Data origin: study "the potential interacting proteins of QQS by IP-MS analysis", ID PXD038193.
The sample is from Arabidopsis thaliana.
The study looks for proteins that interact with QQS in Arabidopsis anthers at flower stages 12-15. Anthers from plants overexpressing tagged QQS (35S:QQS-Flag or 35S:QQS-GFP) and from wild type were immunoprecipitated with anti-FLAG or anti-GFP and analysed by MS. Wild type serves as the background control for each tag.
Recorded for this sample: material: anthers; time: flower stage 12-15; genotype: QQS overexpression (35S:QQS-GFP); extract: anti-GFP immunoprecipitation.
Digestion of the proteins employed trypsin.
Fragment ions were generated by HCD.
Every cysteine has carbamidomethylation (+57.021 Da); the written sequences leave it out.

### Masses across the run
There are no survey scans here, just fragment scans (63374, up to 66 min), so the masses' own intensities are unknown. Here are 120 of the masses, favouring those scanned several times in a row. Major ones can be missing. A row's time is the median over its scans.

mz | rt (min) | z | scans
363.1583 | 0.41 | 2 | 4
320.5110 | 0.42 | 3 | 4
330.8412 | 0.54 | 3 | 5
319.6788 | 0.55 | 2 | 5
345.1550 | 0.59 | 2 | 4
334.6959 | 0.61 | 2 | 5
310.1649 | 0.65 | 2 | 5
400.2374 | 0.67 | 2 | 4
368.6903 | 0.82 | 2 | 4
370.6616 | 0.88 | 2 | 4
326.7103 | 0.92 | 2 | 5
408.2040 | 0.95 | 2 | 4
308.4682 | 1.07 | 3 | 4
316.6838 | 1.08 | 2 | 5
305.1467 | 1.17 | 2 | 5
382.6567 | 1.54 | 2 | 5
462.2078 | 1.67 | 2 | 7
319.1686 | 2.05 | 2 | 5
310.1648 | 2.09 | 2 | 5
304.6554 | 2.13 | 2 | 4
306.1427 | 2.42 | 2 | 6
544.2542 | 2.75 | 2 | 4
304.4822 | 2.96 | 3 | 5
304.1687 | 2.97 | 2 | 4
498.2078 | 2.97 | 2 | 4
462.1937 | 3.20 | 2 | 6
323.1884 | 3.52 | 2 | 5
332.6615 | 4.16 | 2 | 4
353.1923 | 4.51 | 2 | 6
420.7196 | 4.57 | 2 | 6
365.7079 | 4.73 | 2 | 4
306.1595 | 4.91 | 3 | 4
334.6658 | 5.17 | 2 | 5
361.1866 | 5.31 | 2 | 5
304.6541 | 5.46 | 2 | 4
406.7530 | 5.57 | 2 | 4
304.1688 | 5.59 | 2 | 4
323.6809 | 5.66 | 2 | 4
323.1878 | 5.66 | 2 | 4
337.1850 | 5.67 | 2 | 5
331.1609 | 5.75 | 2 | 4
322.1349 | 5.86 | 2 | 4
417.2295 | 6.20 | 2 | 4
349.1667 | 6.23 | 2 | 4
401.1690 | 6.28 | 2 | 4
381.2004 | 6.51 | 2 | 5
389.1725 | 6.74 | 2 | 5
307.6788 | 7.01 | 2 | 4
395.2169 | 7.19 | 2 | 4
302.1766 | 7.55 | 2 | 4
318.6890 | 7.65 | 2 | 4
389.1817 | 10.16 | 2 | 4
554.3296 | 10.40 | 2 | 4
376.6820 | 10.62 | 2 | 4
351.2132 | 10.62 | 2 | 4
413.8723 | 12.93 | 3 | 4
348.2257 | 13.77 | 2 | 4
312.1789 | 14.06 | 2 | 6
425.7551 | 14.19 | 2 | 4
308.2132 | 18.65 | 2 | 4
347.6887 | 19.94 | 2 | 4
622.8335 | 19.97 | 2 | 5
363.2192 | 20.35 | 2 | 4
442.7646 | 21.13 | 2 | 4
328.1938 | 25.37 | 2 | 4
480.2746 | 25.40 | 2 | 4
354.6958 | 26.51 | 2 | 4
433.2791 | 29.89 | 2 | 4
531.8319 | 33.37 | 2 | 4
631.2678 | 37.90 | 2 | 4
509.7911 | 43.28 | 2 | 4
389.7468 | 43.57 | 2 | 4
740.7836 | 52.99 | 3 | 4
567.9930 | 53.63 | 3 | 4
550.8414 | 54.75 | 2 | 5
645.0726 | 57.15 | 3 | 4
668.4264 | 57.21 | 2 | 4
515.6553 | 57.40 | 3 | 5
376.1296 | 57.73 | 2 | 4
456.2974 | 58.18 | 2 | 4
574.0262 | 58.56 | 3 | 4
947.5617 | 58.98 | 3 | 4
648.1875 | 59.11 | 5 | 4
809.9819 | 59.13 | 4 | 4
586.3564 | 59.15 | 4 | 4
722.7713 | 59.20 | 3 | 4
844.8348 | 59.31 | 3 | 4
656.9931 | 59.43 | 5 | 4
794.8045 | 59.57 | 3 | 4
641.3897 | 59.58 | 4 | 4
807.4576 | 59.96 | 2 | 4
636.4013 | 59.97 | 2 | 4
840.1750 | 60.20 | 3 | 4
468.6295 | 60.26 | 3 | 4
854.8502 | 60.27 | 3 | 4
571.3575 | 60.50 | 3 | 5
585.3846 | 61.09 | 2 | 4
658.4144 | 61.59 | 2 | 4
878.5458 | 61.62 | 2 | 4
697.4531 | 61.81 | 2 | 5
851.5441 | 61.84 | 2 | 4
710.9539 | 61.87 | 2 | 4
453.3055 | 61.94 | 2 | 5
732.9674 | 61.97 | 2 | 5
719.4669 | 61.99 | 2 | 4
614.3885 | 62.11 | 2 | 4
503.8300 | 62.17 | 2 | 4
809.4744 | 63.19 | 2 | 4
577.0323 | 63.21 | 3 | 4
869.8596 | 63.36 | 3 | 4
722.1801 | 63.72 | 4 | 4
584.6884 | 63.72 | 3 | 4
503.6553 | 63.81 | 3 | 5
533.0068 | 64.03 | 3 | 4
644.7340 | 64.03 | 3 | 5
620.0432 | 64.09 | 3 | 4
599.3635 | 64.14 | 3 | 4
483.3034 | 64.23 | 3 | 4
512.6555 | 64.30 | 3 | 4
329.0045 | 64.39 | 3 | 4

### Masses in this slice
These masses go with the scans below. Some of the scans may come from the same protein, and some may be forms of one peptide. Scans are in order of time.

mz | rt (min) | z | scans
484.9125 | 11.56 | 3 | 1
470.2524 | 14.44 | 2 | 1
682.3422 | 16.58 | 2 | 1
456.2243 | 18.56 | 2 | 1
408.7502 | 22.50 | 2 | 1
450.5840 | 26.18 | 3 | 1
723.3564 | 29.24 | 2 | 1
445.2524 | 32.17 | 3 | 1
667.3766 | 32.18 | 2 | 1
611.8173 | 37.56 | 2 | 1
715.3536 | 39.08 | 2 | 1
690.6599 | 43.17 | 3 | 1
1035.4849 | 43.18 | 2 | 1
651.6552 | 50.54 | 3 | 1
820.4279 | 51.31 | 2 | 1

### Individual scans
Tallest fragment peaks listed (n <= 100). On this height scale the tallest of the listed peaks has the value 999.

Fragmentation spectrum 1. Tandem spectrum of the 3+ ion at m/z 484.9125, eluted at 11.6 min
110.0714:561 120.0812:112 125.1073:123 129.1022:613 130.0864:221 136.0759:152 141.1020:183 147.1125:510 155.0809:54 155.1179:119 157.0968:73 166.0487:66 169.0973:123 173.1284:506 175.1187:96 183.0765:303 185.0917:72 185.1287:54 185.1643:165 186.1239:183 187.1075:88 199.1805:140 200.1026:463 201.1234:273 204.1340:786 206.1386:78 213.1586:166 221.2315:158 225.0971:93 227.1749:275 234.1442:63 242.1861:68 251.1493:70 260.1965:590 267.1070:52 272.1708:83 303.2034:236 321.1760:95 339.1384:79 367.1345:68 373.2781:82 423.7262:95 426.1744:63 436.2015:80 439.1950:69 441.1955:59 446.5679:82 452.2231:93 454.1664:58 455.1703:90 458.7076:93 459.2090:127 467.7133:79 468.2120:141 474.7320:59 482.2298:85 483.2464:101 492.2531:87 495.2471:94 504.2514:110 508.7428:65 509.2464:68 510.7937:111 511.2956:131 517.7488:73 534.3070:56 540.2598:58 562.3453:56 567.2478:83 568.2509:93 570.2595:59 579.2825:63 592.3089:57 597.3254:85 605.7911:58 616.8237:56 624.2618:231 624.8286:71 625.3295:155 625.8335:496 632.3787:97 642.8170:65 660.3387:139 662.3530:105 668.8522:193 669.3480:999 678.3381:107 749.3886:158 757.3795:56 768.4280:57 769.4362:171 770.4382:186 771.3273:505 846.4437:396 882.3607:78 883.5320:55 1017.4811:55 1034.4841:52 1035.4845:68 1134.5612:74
What it could be:
1. PATAEHPSAGPVYR - 90%
Protein: Long chain acyl-CoA synthetase 2 (LACS2, Q9XIA9)
Interpreted peaks:
imm(H)	110.0714
imm(Y)	136.0759
a2	141.1020
b2	169.0973
y1	175.1187
y8^2	423.7262
y9-H2O^2	483.2464
y9^2	492.2531
b11^2	508.7428
b11^2 13C	509.2464
y4	534.3070
y12^2	642.8170
y6	662.3530
y13^2	678.3381
y7	749.3886
y8	846.4437

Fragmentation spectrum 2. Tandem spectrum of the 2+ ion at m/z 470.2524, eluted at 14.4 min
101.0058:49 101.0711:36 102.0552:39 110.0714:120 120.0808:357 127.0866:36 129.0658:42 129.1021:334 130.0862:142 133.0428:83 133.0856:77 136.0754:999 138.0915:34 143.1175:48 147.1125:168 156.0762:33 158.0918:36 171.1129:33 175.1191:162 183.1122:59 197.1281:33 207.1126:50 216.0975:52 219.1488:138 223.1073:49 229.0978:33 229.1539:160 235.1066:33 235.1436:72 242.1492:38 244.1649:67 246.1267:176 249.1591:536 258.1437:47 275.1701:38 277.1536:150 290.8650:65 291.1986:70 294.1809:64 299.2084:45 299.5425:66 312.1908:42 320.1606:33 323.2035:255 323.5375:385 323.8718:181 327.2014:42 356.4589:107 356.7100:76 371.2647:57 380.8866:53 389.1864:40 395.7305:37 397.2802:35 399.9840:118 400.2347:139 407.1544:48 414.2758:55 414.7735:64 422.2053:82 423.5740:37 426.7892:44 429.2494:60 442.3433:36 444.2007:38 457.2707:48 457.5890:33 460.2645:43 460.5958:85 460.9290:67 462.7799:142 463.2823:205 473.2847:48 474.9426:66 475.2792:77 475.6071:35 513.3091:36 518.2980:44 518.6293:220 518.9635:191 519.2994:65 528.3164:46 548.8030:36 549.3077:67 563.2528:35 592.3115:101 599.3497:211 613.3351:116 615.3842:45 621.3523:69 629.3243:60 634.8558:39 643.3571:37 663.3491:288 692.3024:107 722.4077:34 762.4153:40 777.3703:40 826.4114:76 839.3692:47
What it could be:
1. LYAGIM[+15.9949]QK - 99%
Protein: Long chain acyl-CoA synthetase 2 (LACS2, Q9XIA9)
Interpreted peaks:
imm(Q)	101.0711
y1-H2O	129.1021
y1-NH3	130.0862
imm(Y)	136.0754
y1	147.1125
int(AGI)	242.1492
a2	249.1591
y2-NH3	258.1437
y2	275.1701
b2	277.1536
int(IM[+15.9949]Q)	389.1864
y3	422.2053
b5	518.2980
y5-CH4SO	528.3164
y5	592.3115
y6-CH4SO	599.3497
y6	663.3491
y7-CH4SO	762.4153
y7	826.4114

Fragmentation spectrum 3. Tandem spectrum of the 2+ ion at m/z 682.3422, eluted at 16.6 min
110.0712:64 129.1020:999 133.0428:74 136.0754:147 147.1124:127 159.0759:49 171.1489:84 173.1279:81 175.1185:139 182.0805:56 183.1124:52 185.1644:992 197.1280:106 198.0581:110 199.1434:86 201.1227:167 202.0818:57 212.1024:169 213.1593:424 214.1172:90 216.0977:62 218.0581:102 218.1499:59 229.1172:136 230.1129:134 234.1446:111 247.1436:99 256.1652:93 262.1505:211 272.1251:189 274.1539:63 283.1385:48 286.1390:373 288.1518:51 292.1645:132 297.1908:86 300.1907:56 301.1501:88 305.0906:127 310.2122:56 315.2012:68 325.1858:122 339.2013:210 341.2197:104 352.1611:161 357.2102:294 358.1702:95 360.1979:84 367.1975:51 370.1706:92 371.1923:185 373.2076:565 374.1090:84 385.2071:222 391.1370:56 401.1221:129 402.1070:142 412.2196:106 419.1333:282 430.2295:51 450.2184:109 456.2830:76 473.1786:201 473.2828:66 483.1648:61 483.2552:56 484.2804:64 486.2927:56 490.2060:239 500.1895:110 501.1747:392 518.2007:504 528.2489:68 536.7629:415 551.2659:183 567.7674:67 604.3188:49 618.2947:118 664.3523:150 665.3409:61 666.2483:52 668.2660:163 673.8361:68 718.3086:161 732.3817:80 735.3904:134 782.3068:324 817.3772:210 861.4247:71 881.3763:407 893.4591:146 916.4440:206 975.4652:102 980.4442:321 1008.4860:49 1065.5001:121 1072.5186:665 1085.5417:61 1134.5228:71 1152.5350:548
What it could be:
1. KYPNEQMLGQR - 90%
Protein: Long chain acyl-CoA synthetase 2 (LACS2, Q9XIA9)
Interpreted peaks:
imm(Y)	136.0754
y1	175.1185
b2-H2O	274.1539
b2	292.1645
y3	360.1979
y4	473.2828
y9-NH3^2	528.2489
y9^2	536.7629
y5	604.3188
y10^2	618.2947
y6	732.3817
y7	861.4247
y8	975.4652
y9	1072.5186

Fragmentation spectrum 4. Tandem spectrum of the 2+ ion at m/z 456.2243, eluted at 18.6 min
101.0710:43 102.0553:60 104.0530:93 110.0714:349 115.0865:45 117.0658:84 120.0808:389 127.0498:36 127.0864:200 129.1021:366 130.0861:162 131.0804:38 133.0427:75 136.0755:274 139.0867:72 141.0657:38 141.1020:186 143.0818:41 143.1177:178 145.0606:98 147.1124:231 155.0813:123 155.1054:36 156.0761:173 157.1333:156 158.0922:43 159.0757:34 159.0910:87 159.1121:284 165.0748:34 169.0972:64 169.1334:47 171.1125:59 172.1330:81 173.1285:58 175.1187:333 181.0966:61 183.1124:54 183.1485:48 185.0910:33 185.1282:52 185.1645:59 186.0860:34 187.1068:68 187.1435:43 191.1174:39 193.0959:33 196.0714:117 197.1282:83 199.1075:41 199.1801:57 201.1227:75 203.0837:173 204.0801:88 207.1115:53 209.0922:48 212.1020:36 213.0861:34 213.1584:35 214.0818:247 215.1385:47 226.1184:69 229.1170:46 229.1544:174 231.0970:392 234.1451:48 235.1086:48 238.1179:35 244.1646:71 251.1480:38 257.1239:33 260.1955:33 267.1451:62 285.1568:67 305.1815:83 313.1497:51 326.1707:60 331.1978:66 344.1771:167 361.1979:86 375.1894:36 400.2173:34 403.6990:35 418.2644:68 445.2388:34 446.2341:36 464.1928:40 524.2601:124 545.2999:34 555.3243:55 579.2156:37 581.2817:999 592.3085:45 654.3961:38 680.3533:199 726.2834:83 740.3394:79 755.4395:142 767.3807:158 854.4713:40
What it could be:
1. GSSVGYWR - 95%
Protein: Long chain acyl-CoA synthetase 2 (LACS2, Q9XIA9)
Interpreted peaks:
a2	117.0658
b2-H2O	127.0498
imm(Y)	136.0755
b2	145.0606
y1-NH3	158.0922
imm(W)	159.0910
y1	175.1187
b3-H2O	214.0818
b4-H2O	313.1497
y2	361.1979
y6-H2O^2	375.1894
y3	524.2601
y4	581.2817
y5	680.3533
y6	767.3807

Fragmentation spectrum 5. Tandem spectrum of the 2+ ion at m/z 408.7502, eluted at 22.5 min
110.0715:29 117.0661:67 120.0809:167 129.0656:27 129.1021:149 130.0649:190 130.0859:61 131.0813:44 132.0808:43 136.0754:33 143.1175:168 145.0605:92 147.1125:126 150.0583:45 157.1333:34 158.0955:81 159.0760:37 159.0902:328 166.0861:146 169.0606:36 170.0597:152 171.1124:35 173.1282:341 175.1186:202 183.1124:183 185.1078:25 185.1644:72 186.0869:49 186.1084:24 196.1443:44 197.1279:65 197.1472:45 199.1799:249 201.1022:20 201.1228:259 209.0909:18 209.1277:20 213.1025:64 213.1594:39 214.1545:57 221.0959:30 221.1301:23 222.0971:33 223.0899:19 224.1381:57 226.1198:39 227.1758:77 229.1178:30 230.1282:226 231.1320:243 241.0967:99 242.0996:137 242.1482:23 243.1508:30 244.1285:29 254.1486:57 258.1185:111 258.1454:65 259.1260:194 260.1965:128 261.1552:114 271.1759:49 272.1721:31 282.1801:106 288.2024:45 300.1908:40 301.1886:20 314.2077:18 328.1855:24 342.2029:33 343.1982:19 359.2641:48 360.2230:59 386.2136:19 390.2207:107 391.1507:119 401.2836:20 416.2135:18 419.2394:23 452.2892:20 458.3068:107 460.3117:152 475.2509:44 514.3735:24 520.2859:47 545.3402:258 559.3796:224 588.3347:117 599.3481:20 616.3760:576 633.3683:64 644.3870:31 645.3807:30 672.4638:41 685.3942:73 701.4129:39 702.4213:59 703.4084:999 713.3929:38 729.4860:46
What it could be:
1. ISASGLIR - 99%
Protein: Long chain acyl-CoA synthetase 2 (LACS2, Q9XIA9)
Interpreted peaks:
a2	173.1282
y1	175.1186
b2-H2O	183.1124
b2	201.1228
b3-H2O	254.1486
int(SGL)	258.1454
y2-NH3	271.1759
y2	288.2024
y3	401.2836
b5	416.2135
y4	458.3068
y5	545.3402
y6-NH3	599.3481
y6	616.3760
y7-H2O	685.3942
y7	703.4084

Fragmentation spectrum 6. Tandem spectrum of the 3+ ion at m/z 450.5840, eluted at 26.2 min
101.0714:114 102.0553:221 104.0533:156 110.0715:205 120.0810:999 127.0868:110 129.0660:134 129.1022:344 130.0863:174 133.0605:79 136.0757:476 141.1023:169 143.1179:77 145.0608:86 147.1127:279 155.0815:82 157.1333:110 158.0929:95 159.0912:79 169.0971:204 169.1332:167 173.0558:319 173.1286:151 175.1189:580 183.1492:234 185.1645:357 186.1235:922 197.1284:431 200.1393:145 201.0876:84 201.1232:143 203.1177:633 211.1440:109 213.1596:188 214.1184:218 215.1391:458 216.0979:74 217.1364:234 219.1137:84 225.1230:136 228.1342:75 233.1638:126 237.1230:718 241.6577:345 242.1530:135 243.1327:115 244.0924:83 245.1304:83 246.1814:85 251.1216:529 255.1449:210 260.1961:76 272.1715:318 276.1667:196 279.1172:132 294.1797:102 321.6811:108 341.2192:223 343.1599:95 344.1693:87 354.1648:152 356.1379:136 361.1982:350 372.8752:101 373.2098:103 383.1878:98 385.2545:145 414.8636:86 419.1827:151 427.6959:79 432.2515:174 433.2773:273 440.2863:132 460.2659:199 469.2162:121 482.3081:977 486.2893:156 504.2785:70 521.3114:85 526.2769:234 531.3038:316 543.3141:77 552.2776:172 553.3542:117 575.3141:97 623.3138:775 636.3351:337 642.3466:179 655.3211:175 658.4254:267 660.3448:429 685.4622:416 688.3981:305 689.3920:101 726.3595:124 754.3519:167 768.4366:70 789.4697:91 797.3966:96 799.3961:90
What it could be:
1. AHM[+15.9949]LLSGAAPLPR - 99%
Protein: Long chain acyl-CoA synthetase 2 (LACS2, Q9XIA9)
Interpreted peaks:
imm(M)	104.0533
imm(H)	110.0715
y1-NH3	158.0929
y1	175.1189
y4^2	241.6577
y2-NH3	255.1449
y2	272.1715
b3	356.1379
y3	385.2545
y4	482.3081
b7	726.3595
y8	768.4366
b8	797.3966

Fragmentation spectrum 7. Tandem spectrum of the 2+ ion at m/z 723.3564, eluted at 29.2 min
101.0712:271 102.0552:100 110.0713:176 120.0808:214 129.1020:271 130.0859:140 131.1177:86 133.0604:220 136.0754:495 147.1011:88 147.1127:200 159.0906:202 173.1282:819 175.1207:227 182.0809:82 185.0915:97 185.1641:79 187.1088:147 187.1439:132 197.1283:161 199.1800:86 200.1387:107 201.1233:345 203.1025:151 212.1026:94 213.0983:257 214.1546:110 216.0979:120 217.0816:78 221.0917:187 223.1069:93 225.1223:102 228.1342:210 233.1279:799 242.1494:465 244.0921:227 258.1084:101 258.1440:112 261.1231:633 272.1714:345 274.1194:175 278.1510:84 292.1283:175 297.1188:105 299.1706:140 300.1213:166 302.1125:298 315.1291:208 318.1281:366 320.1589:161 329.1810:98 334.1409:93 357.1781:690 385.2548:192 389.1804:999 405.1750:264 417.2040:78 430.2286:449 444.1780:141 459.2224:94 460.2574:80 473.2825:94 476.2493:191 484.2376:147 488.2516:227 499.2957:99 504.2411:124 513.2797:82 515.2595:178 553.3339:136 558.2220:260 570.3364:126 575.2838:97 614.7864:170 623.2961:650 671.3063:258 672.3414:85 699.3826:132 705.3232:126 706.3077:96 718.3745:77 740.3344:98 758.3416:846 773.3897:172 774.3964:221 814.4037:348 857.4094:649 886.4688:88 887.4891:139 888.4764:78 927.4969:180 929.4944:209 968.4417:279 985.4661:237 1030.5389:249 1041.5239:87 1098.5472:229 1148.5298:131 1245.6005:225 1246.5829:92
What it could be:
1. SLM[+15.9949]GNLDEANLPR - 99%
Protein: Long chain acyl-CoA synthetase 2 (LACS2, Q9XIA9)
Interpreted peaks:
imm(E)	102.0552
a2	173.1282
y1	175.1207
b2	201.1233
y2	272.1714
int(EAN-H2O)	297.1188
int(ANL)	299.1706
int(EAN)	315.1291
a3	320.1589
y3	385.2548
b4	405.1750
y4	499.2957
y5	570.3364
y11-NH3^2	614.7864
y11^2	623.2961
y6	699.3826
y7	814.4037
y8	927.4969
y9	1041.5239
y10	1098.5472
y11	1245.6005

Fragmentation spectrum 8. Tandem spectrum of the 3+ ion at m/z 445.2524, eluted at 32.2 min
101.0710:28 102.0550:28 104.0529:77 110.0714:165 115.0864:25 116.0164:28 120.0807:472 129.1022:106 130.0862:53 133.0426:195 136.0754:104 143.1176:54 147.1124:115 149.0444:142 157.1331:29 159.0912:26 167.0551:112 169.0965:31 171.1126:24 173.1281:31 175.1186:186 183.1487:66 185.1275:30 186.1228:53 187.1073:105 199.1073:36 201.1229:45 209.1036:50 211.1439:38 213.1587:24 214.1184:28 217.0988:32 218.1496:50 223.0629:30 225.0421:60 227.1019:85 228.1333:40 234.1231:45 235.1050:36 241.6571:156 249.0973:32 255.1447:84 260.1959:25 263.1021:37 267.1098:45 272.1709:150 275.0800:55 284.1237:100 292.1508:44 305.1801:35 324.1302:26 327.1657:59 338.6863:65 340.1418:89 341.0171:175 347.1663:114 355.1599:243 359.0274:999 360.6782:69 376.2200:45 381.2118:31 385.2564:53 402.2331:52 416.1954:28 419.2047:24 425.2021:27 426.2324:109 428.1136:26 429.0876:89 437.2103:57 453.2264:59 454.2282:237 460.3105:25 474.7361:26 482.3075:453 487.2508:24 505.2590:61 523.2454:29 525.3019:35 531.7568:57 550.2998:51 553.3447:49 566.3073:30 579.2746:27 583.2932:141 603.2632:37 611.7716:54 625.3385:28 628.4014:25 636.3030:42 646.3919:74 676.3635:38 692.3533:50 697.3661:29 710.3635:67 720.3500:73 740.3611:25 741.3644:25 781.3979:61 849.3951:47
Against scan 6, the neutral mass is about 15.99 Da lighter. Shared peaks include scan 6's y1, y2, y3, y4 and y4^2. Moved by the same mass: scan 6's b3 to 340.1418, b7 to 710.3635, b8 to 781.3979.
What it could be:
1. AHMLLSGAAPLPR - 99%
Protein: Long chain acyl-CoA synthetase 2 (LACS2, Q9XIA9)
Interpreted peaks:
imm(M)	104.0529
imm(H)	110.0714
y1	175.1186
b2	209.1036
y4^2	241.6571
y2-NH3	255.1447
y2	272.1709
b3	340.1418
y3	385.2564
b4	453.2264
y4	482.3075
y5	553.3447
b5	566.3073
b7-H2O	692.3533
b7	710.3635
b8	781.3979

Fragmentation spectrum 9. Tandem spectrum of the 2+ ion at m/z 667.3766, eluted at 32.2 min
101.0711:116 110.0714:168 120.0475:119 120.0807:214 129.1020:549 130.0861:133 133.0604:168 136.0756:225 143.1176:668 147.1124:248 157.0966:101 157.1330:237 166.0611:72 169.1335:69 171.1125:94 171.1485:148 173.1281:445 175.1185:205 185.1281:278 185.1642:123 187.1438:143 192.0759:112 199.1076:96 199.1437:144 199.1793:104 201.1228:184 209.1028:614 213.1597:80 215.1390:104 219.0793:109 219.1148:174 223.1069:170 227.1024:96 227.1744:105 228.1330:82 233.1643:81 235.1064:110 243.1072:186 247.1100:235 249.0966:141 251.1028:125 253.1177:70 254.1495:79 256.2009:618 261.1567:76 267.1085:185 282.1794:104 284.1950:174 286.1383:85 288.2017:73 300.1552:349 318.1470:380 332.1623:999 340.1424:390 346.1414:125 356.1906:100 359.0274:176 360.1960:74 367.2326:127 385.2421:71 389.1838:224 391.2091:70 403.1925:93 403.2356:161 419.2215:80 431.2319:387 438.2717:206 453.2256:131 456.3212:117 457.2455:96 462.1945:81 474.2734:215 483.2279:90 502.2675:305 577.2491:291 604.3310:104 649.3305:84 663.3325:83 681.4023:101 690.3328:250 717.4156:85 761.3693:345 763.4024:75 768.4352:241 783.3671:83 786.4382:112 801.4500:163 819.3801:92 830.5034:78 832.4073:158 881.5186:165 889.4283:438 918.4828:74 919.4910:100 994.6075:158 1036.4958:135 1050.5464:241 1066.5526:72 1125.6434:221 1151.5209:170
The same neutral mass as scan 8, at another charge and at about the same time. The peaks in common include scan 8's b2, b3, b4 and y1.
What it could be:
1. AHMLLSGAAPLPR - 90%
Protein: Long chain acyl-CoA synthetase 2 (LACS2, Q9XIA9)
Interpreted peaks:
imm(H)	110.0714
y1	175.1185
b2	209.1028
b3	340.1424
b4	453.2256
y7	681.4023
y8	768.4352
y9	881.5186
y10	994.6075
y11	1125.6434

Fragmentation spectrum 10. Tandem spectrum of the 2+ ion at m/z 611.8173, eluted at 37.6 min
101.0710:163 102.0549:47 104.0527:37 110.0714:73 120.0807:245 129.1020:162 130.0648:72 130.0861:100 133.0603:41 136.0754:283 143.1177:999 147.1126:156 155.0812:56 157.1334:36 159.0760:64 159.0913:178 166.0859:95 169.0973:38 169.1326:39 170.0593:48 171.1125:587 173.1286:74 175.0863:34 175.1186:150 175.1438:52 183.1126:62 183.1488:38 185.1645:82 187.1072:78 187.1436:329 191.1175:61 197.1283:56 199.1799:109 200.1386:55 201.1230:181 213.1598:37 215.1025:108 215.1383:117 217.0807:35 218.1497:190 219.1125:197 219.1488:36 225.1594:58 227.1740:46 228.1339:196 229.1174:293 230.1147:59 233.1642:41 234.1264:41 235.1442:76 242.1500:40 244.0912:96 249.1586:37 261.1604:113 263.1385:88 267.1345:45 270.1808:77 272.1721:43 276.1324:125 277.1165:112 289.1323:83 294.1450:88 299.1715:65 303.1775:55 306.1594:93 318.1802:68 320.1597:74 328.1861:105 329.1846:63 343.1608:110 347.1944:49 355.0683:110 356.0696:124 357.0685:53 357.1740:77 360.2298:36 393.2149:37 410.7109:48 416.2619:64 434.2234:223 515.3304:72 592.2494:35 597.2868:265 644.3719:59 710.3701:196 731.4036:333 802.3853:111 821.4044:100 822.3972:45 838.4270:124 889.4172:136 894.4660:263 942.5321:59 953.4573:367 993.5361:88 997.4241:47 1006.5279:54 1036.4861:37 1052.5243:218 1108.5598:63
What it could be:
1. GIVDQLYSEAK - 99%
Protein: Long chain acyl-CoA synthetase 2 (LACS2, Q9XIA9)
Interpreted peaks:
imm(Q)	101.0710
imm(E)	102.0549
y1-H2O	129.1020
y1-NH3	130.0861
imm(Y)	136.0754
a2	143.1177
y1	147.1126
b2	171.1125
y2-H2O	200.1386
y2-NH3	201.1230
y2	218.1497
b3	270.1808
int(IVD)	328.1861
y3-H2O	329.1846
int(VDQ)	343.1608
y3	347.1944
int(DQL)	357.1740
y7-H2O^2	410.7109
y4	434.2234
y5	597.2868
y6	710.3701
y7-NH3	821.4044
y7	838.4270
y8	953.4573
y9	1052.5243

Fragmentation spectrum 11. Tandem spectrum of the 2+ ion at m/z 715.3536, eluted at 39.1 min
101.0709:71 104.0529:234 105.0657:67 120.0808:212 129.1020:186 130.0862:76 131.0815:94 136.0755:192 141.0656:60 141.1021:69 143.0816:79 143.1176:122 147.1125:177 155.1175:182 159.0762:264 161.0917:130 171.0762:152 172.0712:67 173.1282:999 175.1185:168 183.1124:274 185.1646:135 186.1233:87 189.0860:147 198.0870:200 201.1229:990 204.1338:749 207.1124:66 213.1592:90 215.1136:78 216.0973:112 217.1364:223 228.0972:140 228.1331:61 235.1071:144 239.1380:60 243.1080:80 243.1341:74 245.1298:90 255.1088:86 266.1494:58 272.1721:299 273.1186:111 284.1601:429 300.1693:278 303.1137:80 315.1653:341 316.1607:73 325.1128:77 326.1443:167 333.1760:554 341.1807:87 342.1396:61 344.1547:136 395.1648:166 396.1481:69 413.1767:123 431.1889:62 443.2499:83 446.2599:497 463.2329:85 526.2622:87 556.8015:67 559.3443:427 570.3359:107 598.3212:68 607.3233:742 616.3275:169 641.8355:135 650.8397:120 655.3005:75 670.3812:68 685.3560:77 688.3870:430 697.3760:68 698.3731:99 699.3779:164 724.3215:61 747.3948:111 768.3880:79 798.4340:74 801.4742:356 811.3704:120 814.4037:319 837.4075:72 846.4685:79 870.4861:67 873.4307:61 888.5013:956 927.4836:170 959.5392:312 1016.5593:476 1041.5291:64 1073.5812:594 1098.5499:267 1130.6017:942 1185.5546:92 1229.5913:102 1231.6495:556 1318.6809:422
Compared with scan 7, the neutral mass is about 16.01 Da lighter. Recurring here: that scan's y1, y2, y5, y6, y7, y8, y9 and y10. Moved by the same mass: that scan's y11 to 1229.5913.
What it could be:
1. SLMGNLDEANLPR - 90%
Protein: Long chain acyl-CoA synthetase 2 (LACS2, Q9XIA9)
Interpreted peaks:
imm(M)	104.0529
a2	173.1282
y1	175.1185
b2-H2O	183.1124
b2	201.1229
y2	272.1721
int(MGN)	303.1137
y5	570.3359
y6	699.3779
y7	814.4037
y8	927.4836
y9	1041.5291
y10	1098.5499
y11	1229.5913

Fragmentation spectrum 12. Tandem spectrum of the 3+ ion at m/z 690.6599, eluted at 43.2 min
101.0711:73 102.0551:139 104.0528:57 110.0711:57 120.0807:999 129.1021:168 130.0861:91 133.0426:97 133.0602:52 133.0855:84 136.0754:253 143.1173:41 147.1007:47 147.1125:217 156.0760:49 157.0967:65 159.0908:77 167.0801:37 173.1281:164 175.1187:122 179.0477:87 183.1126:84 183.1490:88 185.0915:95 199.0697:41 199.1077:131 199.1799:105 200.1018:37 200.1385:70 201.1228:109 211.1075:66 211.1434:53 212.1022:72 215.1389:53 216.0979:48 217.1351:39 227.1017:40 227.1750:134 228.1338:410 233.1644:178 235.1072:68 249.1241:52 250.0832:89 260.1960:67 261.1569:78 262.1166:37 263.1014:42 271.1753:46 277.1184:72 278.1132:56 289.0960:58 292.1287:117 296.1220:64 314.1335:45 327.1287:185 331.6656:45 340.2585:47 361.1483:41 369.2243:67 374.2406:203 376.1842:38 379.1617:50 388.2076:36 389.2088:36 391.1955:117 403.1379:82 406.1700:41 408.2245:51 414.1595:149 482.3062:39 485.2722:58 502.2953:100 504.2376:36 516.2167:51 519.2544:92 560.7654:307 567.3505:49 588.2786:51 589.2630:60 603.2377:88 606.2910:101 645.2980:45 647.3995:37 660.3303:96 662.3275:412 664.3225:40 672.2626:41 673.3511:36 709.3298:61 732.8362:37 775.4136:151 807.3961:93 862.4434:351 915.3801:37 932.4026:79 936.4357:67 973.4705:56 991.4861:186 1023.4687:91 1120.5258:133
What it could be:
1. LNYQSPNDFESLCQNLK - 99%
Protein: Long chain acyl-CoA synthetase 2 (LACS2, Q9XIA9)
Interpreted peaks:
imm(Q)	101.0711
imm(E)	102.0551
imm(F)	120.0807
y1-H2O	129.1021
y1-NH3	130.0861
imm(C(cam))	133.0426
imm(Y)	136.0754
y1	147.1125
int(SP-CO)	157.0967
int(SP-H2O)	167.0801
int(SL-CO)	173.1281
int(SL-H2O)	183.1126
int(SP)	185.0915
a2	200.1385
int(SL)	201.1228
b2-NH3	211.1075
int(PN)	212.1022
int(QS)	216.0979
b2	228.1338
int(DF-CO)	235.1072
int(FE-CO)	249.1241
y2	260.1960
int(DF)	263.1014
int(FE)	277.1184
int(NY)	278.1132
int(CQ)	289.0960
int(YQ)	292.1287
int(PND)	327.1287
y5^2	331.6656
int(YQS-H2O)	361.1483
y3	374.2406
int(YQS)	379.1617
y6^2	388.2076
b3	391.1955
int(CQN)	403.1379
int(NYQ)	406.1700
int(SPND)	414.1595
y4-NH3	485.2722
y4	502.2953
b4	519.2544
y9-H2O^2	560.7654
b5-H2O	588.2786
b5-NH3	589.2630
int(PNDFE)	603.2377
b5	606.2910
y5-NH3	645.2980
y5	662.3275
y12^2	732.8362
y6	775.4136
y7	862.4434
b8-NH3	915.3801
b8	932.4026
y8-H2O	973.4705
y8	991.4861
y9-H2O	1120.5258

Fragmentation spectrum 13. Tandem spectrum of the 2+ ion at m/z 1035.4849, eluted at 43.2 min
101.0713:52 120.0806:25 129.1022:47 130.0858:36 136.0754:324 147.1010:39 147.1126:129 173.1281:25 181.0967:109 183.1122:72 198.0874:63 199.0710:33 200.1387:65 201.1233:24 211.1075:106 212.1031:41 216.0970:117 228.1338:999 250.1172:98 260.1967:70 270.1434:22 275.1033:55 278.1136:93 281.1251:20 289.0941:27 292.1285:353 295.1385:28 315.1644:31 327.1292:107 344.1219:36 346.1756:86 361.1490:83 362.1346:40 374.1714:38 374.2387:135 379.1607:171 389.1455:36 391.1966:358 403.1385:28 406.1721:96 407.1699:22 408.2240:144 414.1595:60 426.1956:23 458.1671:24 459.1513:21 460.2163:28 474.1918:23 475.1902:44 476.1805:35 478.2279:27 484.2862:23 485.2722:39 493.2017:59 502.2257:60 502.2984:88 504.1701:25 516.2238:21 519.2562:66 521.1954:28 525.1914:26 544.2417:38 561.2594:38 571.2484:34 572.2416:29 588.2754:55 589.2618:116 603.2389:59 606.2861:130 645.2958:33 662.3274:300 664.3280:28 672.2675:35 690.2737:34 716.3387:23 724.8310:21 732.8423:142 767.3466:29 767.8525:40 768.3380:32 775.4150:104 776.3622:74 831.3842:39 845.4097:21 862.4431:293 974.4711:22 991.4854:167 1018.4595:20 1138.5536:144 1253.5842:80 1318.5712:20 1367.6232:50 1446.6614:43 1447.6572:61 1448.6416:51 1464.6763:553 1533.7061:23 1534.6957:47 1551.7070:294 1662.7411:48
The same neutral mass as scan 12, in a different charge state and at about the same time. Shared peaks include that scan's y2, y3, y4, y5, y6, y7, y8 and y12^2.
What it could be:
1. LNYQSPNDFESLCQNLK - 99%
Protein: Long chain acyl-CoA synthetase 2 (LACS2, Q9XIA9)
Interpreted peaks:
imm(Q)	101.0713
imm(F)	120.0806
y1-H2O	129.1022
y1-NH3	130.0858
imm(Y)	136.0754
y1	147.1126
int(SL-CO)	173.1281
int(SL-H2O)	183.1122
int(QS-H2O)	198.0874
a2	200.1387
int(SL)	201.1233
b2-NH3	211.1075
int(PN)	212.1031
int(QS)	216.0970
b2	228.1338
int(NY-CO)	250.1172
y2	260.1967
int(NY)	278.1136
int(CQ)	289.0941
int(YQ)	292.1285
int(PND)	327.1292
int(YQS-H2O)	361.1490
b3-NH3	374.1714
y3	374.2387
int(YQS)	379.1607
b3	391.1966
int(CQN)	403.1385
int(NYQ)	406.1721
int(SPND)	414.1595
y4-H2O	484.2862
y4-NH3	485.2722
int(NYQS)	493.2017
b4-NH3	502.2257
y4	502.2984
int(LCQN)	516.2238
b4	519.2562
b5-H2O	588.2754
b5-NH3	589.2618
int(PNDFE)	603.2389
b5	606.2861
y5-NH3	645.2958
y5	662.3274
int(PNDFES)	690.2737
y12^2	732.8423
y13-H2O^2	767.3466
y13-H2O^2 13C	767.8525
y6	775.4150
y13^2	776.3622
y14-H2O^2	831.3842
y7-NH3	845.4097
y7	862.4431
y8	991.4854
y9	1138.5536
y10	1253.5842
y11	1367.6232
y12-H2O	1446.6614
y12-NH3	1447.6572
y12	1464.6763
y13-H2O	1533.7061
y13	1551.7070
y14-NH3	1662.7411

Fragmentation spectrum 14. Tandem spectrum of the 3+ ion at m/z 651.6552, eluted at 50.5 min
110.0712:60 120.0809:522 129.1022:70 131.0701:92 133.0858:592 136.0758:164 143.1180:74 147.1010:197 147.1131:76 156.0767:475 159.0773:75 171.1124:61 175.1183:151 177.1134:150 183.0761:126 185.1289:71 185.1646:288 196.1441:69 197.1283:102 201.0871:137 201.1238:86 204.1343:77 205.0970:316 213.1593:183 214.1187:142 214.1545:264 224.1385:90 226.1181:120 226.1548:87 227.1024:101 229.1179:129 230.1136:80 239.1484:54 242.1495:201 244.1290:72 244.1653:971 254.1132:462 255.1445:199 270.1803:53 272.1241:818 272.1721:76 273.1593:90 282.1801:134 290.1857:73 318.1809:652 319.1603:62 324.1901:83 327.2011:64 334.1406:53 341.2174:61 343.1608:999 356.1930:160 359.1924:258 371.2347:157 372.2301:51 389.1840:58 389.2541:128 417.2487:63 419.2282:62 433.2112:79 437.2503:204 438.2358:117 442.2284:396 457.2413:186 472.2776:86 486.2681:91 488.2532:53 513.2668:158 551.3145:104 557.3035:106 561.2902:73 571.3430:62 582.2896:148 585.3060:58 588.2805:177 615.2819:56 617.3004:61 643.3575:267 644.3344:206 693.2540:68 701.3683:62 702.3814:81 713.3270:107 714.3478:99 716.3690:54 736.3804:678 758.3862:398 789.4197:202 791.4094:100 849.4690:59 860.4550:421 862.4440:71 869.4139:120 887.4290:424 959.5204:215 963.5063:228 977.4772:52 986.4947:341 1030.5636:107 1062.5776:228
What it could be:
1. LVSVPEMGYDAFSADVPR - 90%
Protein: Long chain acyl-CoA synthetase 2 (LACS2, Q9XIA9)
Interpreted peaks:
imm(F)	120.0809
imm(Y)	136.0758
y1	175.1183
a2	185.1646
b2	213.1593
y2-NH3	255.1445
y2	272.1721
b3-H2O	282.1801
y3	371.2347
y4	486.2681
y5	557.3035
y6	644.3344
y7	791.4094
y8	862.4440
y9	977.4772

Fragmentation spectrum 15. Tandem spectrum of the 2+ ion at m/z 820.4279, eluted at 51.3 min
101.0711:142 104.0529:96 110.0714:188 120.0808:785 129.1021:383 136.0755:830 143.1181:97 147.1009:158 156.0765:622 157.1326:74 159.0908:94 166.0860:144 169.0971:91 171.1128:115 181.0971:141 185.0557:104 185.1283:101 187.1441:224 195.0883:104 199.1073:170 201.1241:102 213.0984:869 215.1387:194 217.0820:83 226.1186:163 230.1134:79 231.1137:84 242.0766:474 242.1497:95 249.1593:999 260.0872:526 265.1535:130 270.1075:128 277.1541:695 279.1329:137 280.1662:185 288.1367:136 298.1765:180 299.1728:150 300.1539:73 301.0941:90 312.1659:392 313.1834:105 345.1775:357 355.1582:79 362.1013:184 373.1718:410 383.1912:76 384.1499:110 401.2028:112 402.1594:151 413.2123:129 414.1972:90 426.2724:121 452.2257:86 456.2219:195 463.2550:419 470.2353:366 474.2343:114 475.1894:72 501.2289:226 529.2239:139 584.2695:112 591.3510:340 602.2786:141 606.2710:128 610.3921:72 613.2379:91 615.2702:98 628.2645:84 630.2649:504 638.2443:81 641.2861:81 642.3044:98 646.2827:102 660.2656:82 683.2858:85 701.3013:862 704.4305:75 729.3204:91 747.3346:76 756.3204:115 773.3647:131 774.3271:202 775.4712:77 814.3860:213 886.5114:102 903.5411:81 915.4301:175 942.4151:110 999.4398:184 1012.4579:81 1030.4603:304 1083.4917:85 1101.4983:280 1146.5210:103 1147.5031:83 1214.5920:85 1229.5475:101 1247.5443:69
What it could be:
1. YLMDDVQALKPTVF - 95%
Protein: Long chain acyl-CoA synthetase 2 (LACS2, Q9XIA9)
Interpreted peaks:
imm(Q)	101.0711
imm(M)	104.0529
imm(F)	120.0808
imm(Y)	136.0755
y1	166.0860
a2	249.1593
y2	265.1535
b2	277.1541
int(PTV-H2O)	280.1662
int(PTV)	298.1765
int(VQA)	299.1728
int(MDD)	362.1013
int(DVQA)	414.1972
int(KPTV)	426.2724
y4	463.2550
y5	591.3510
b5	638.2443
y6	704.4305
y7	775.4712
y8-NH3	886.5114
y8	903.5411

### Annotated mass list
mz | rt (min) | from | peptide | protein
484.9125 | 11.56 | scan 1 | PATAEHPSAGPVYR | LACS2
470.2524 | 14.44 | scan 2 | LYAGIM[+15.9949]QK | LACS2
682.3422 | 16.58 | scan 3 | KYPNEQMLGQR | LACS2
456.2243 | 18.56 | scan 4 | GSSVGYWR | LACS2
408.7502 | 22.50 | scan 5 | ISASGLIR | LACS2
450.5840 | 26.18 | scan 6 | AHM[+15.9949]LLSGAAPLPR | LACS2
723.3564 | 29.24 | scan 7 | SLM[+15.9949]GNLDEANLPR | LACS2
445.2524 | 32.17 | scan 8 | AHMLLSGAAPLPR | LACS2
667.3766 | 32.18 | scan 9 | AHMLLSGAAPLPR | LACS2
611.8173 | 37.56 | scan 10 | GIVDQLYSEAK | LACS2
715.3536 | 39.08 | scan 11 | SLMGNLDEANLPR | LACS2
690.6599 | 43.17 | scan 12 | LNYQSPNDFESLCQNLK | LACS2
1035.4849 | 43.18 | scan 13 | LNYQSPNDFESLCQNLK | LACS2
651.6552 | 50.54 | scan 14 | LVSVPEMGYDAFSADVPR | LACS2
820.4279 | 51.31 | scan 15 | YLMDDVQALKPTVF | LACS2

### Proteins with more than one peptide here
- Scans 1, 2, 3, 4, 5, 6, 7, 8, 9, 10, 11, 12, 13, 14 and 15: 11 peptides of Long chain acyl-CoA synthetase 2 (LACS2, Q9XIA9). These scans cover residues 16-29, 57-67, 207-219, 294-301, 306-319, 329-344, 388-400, 452-469, 577-593 and 651-661 of its 665 residues.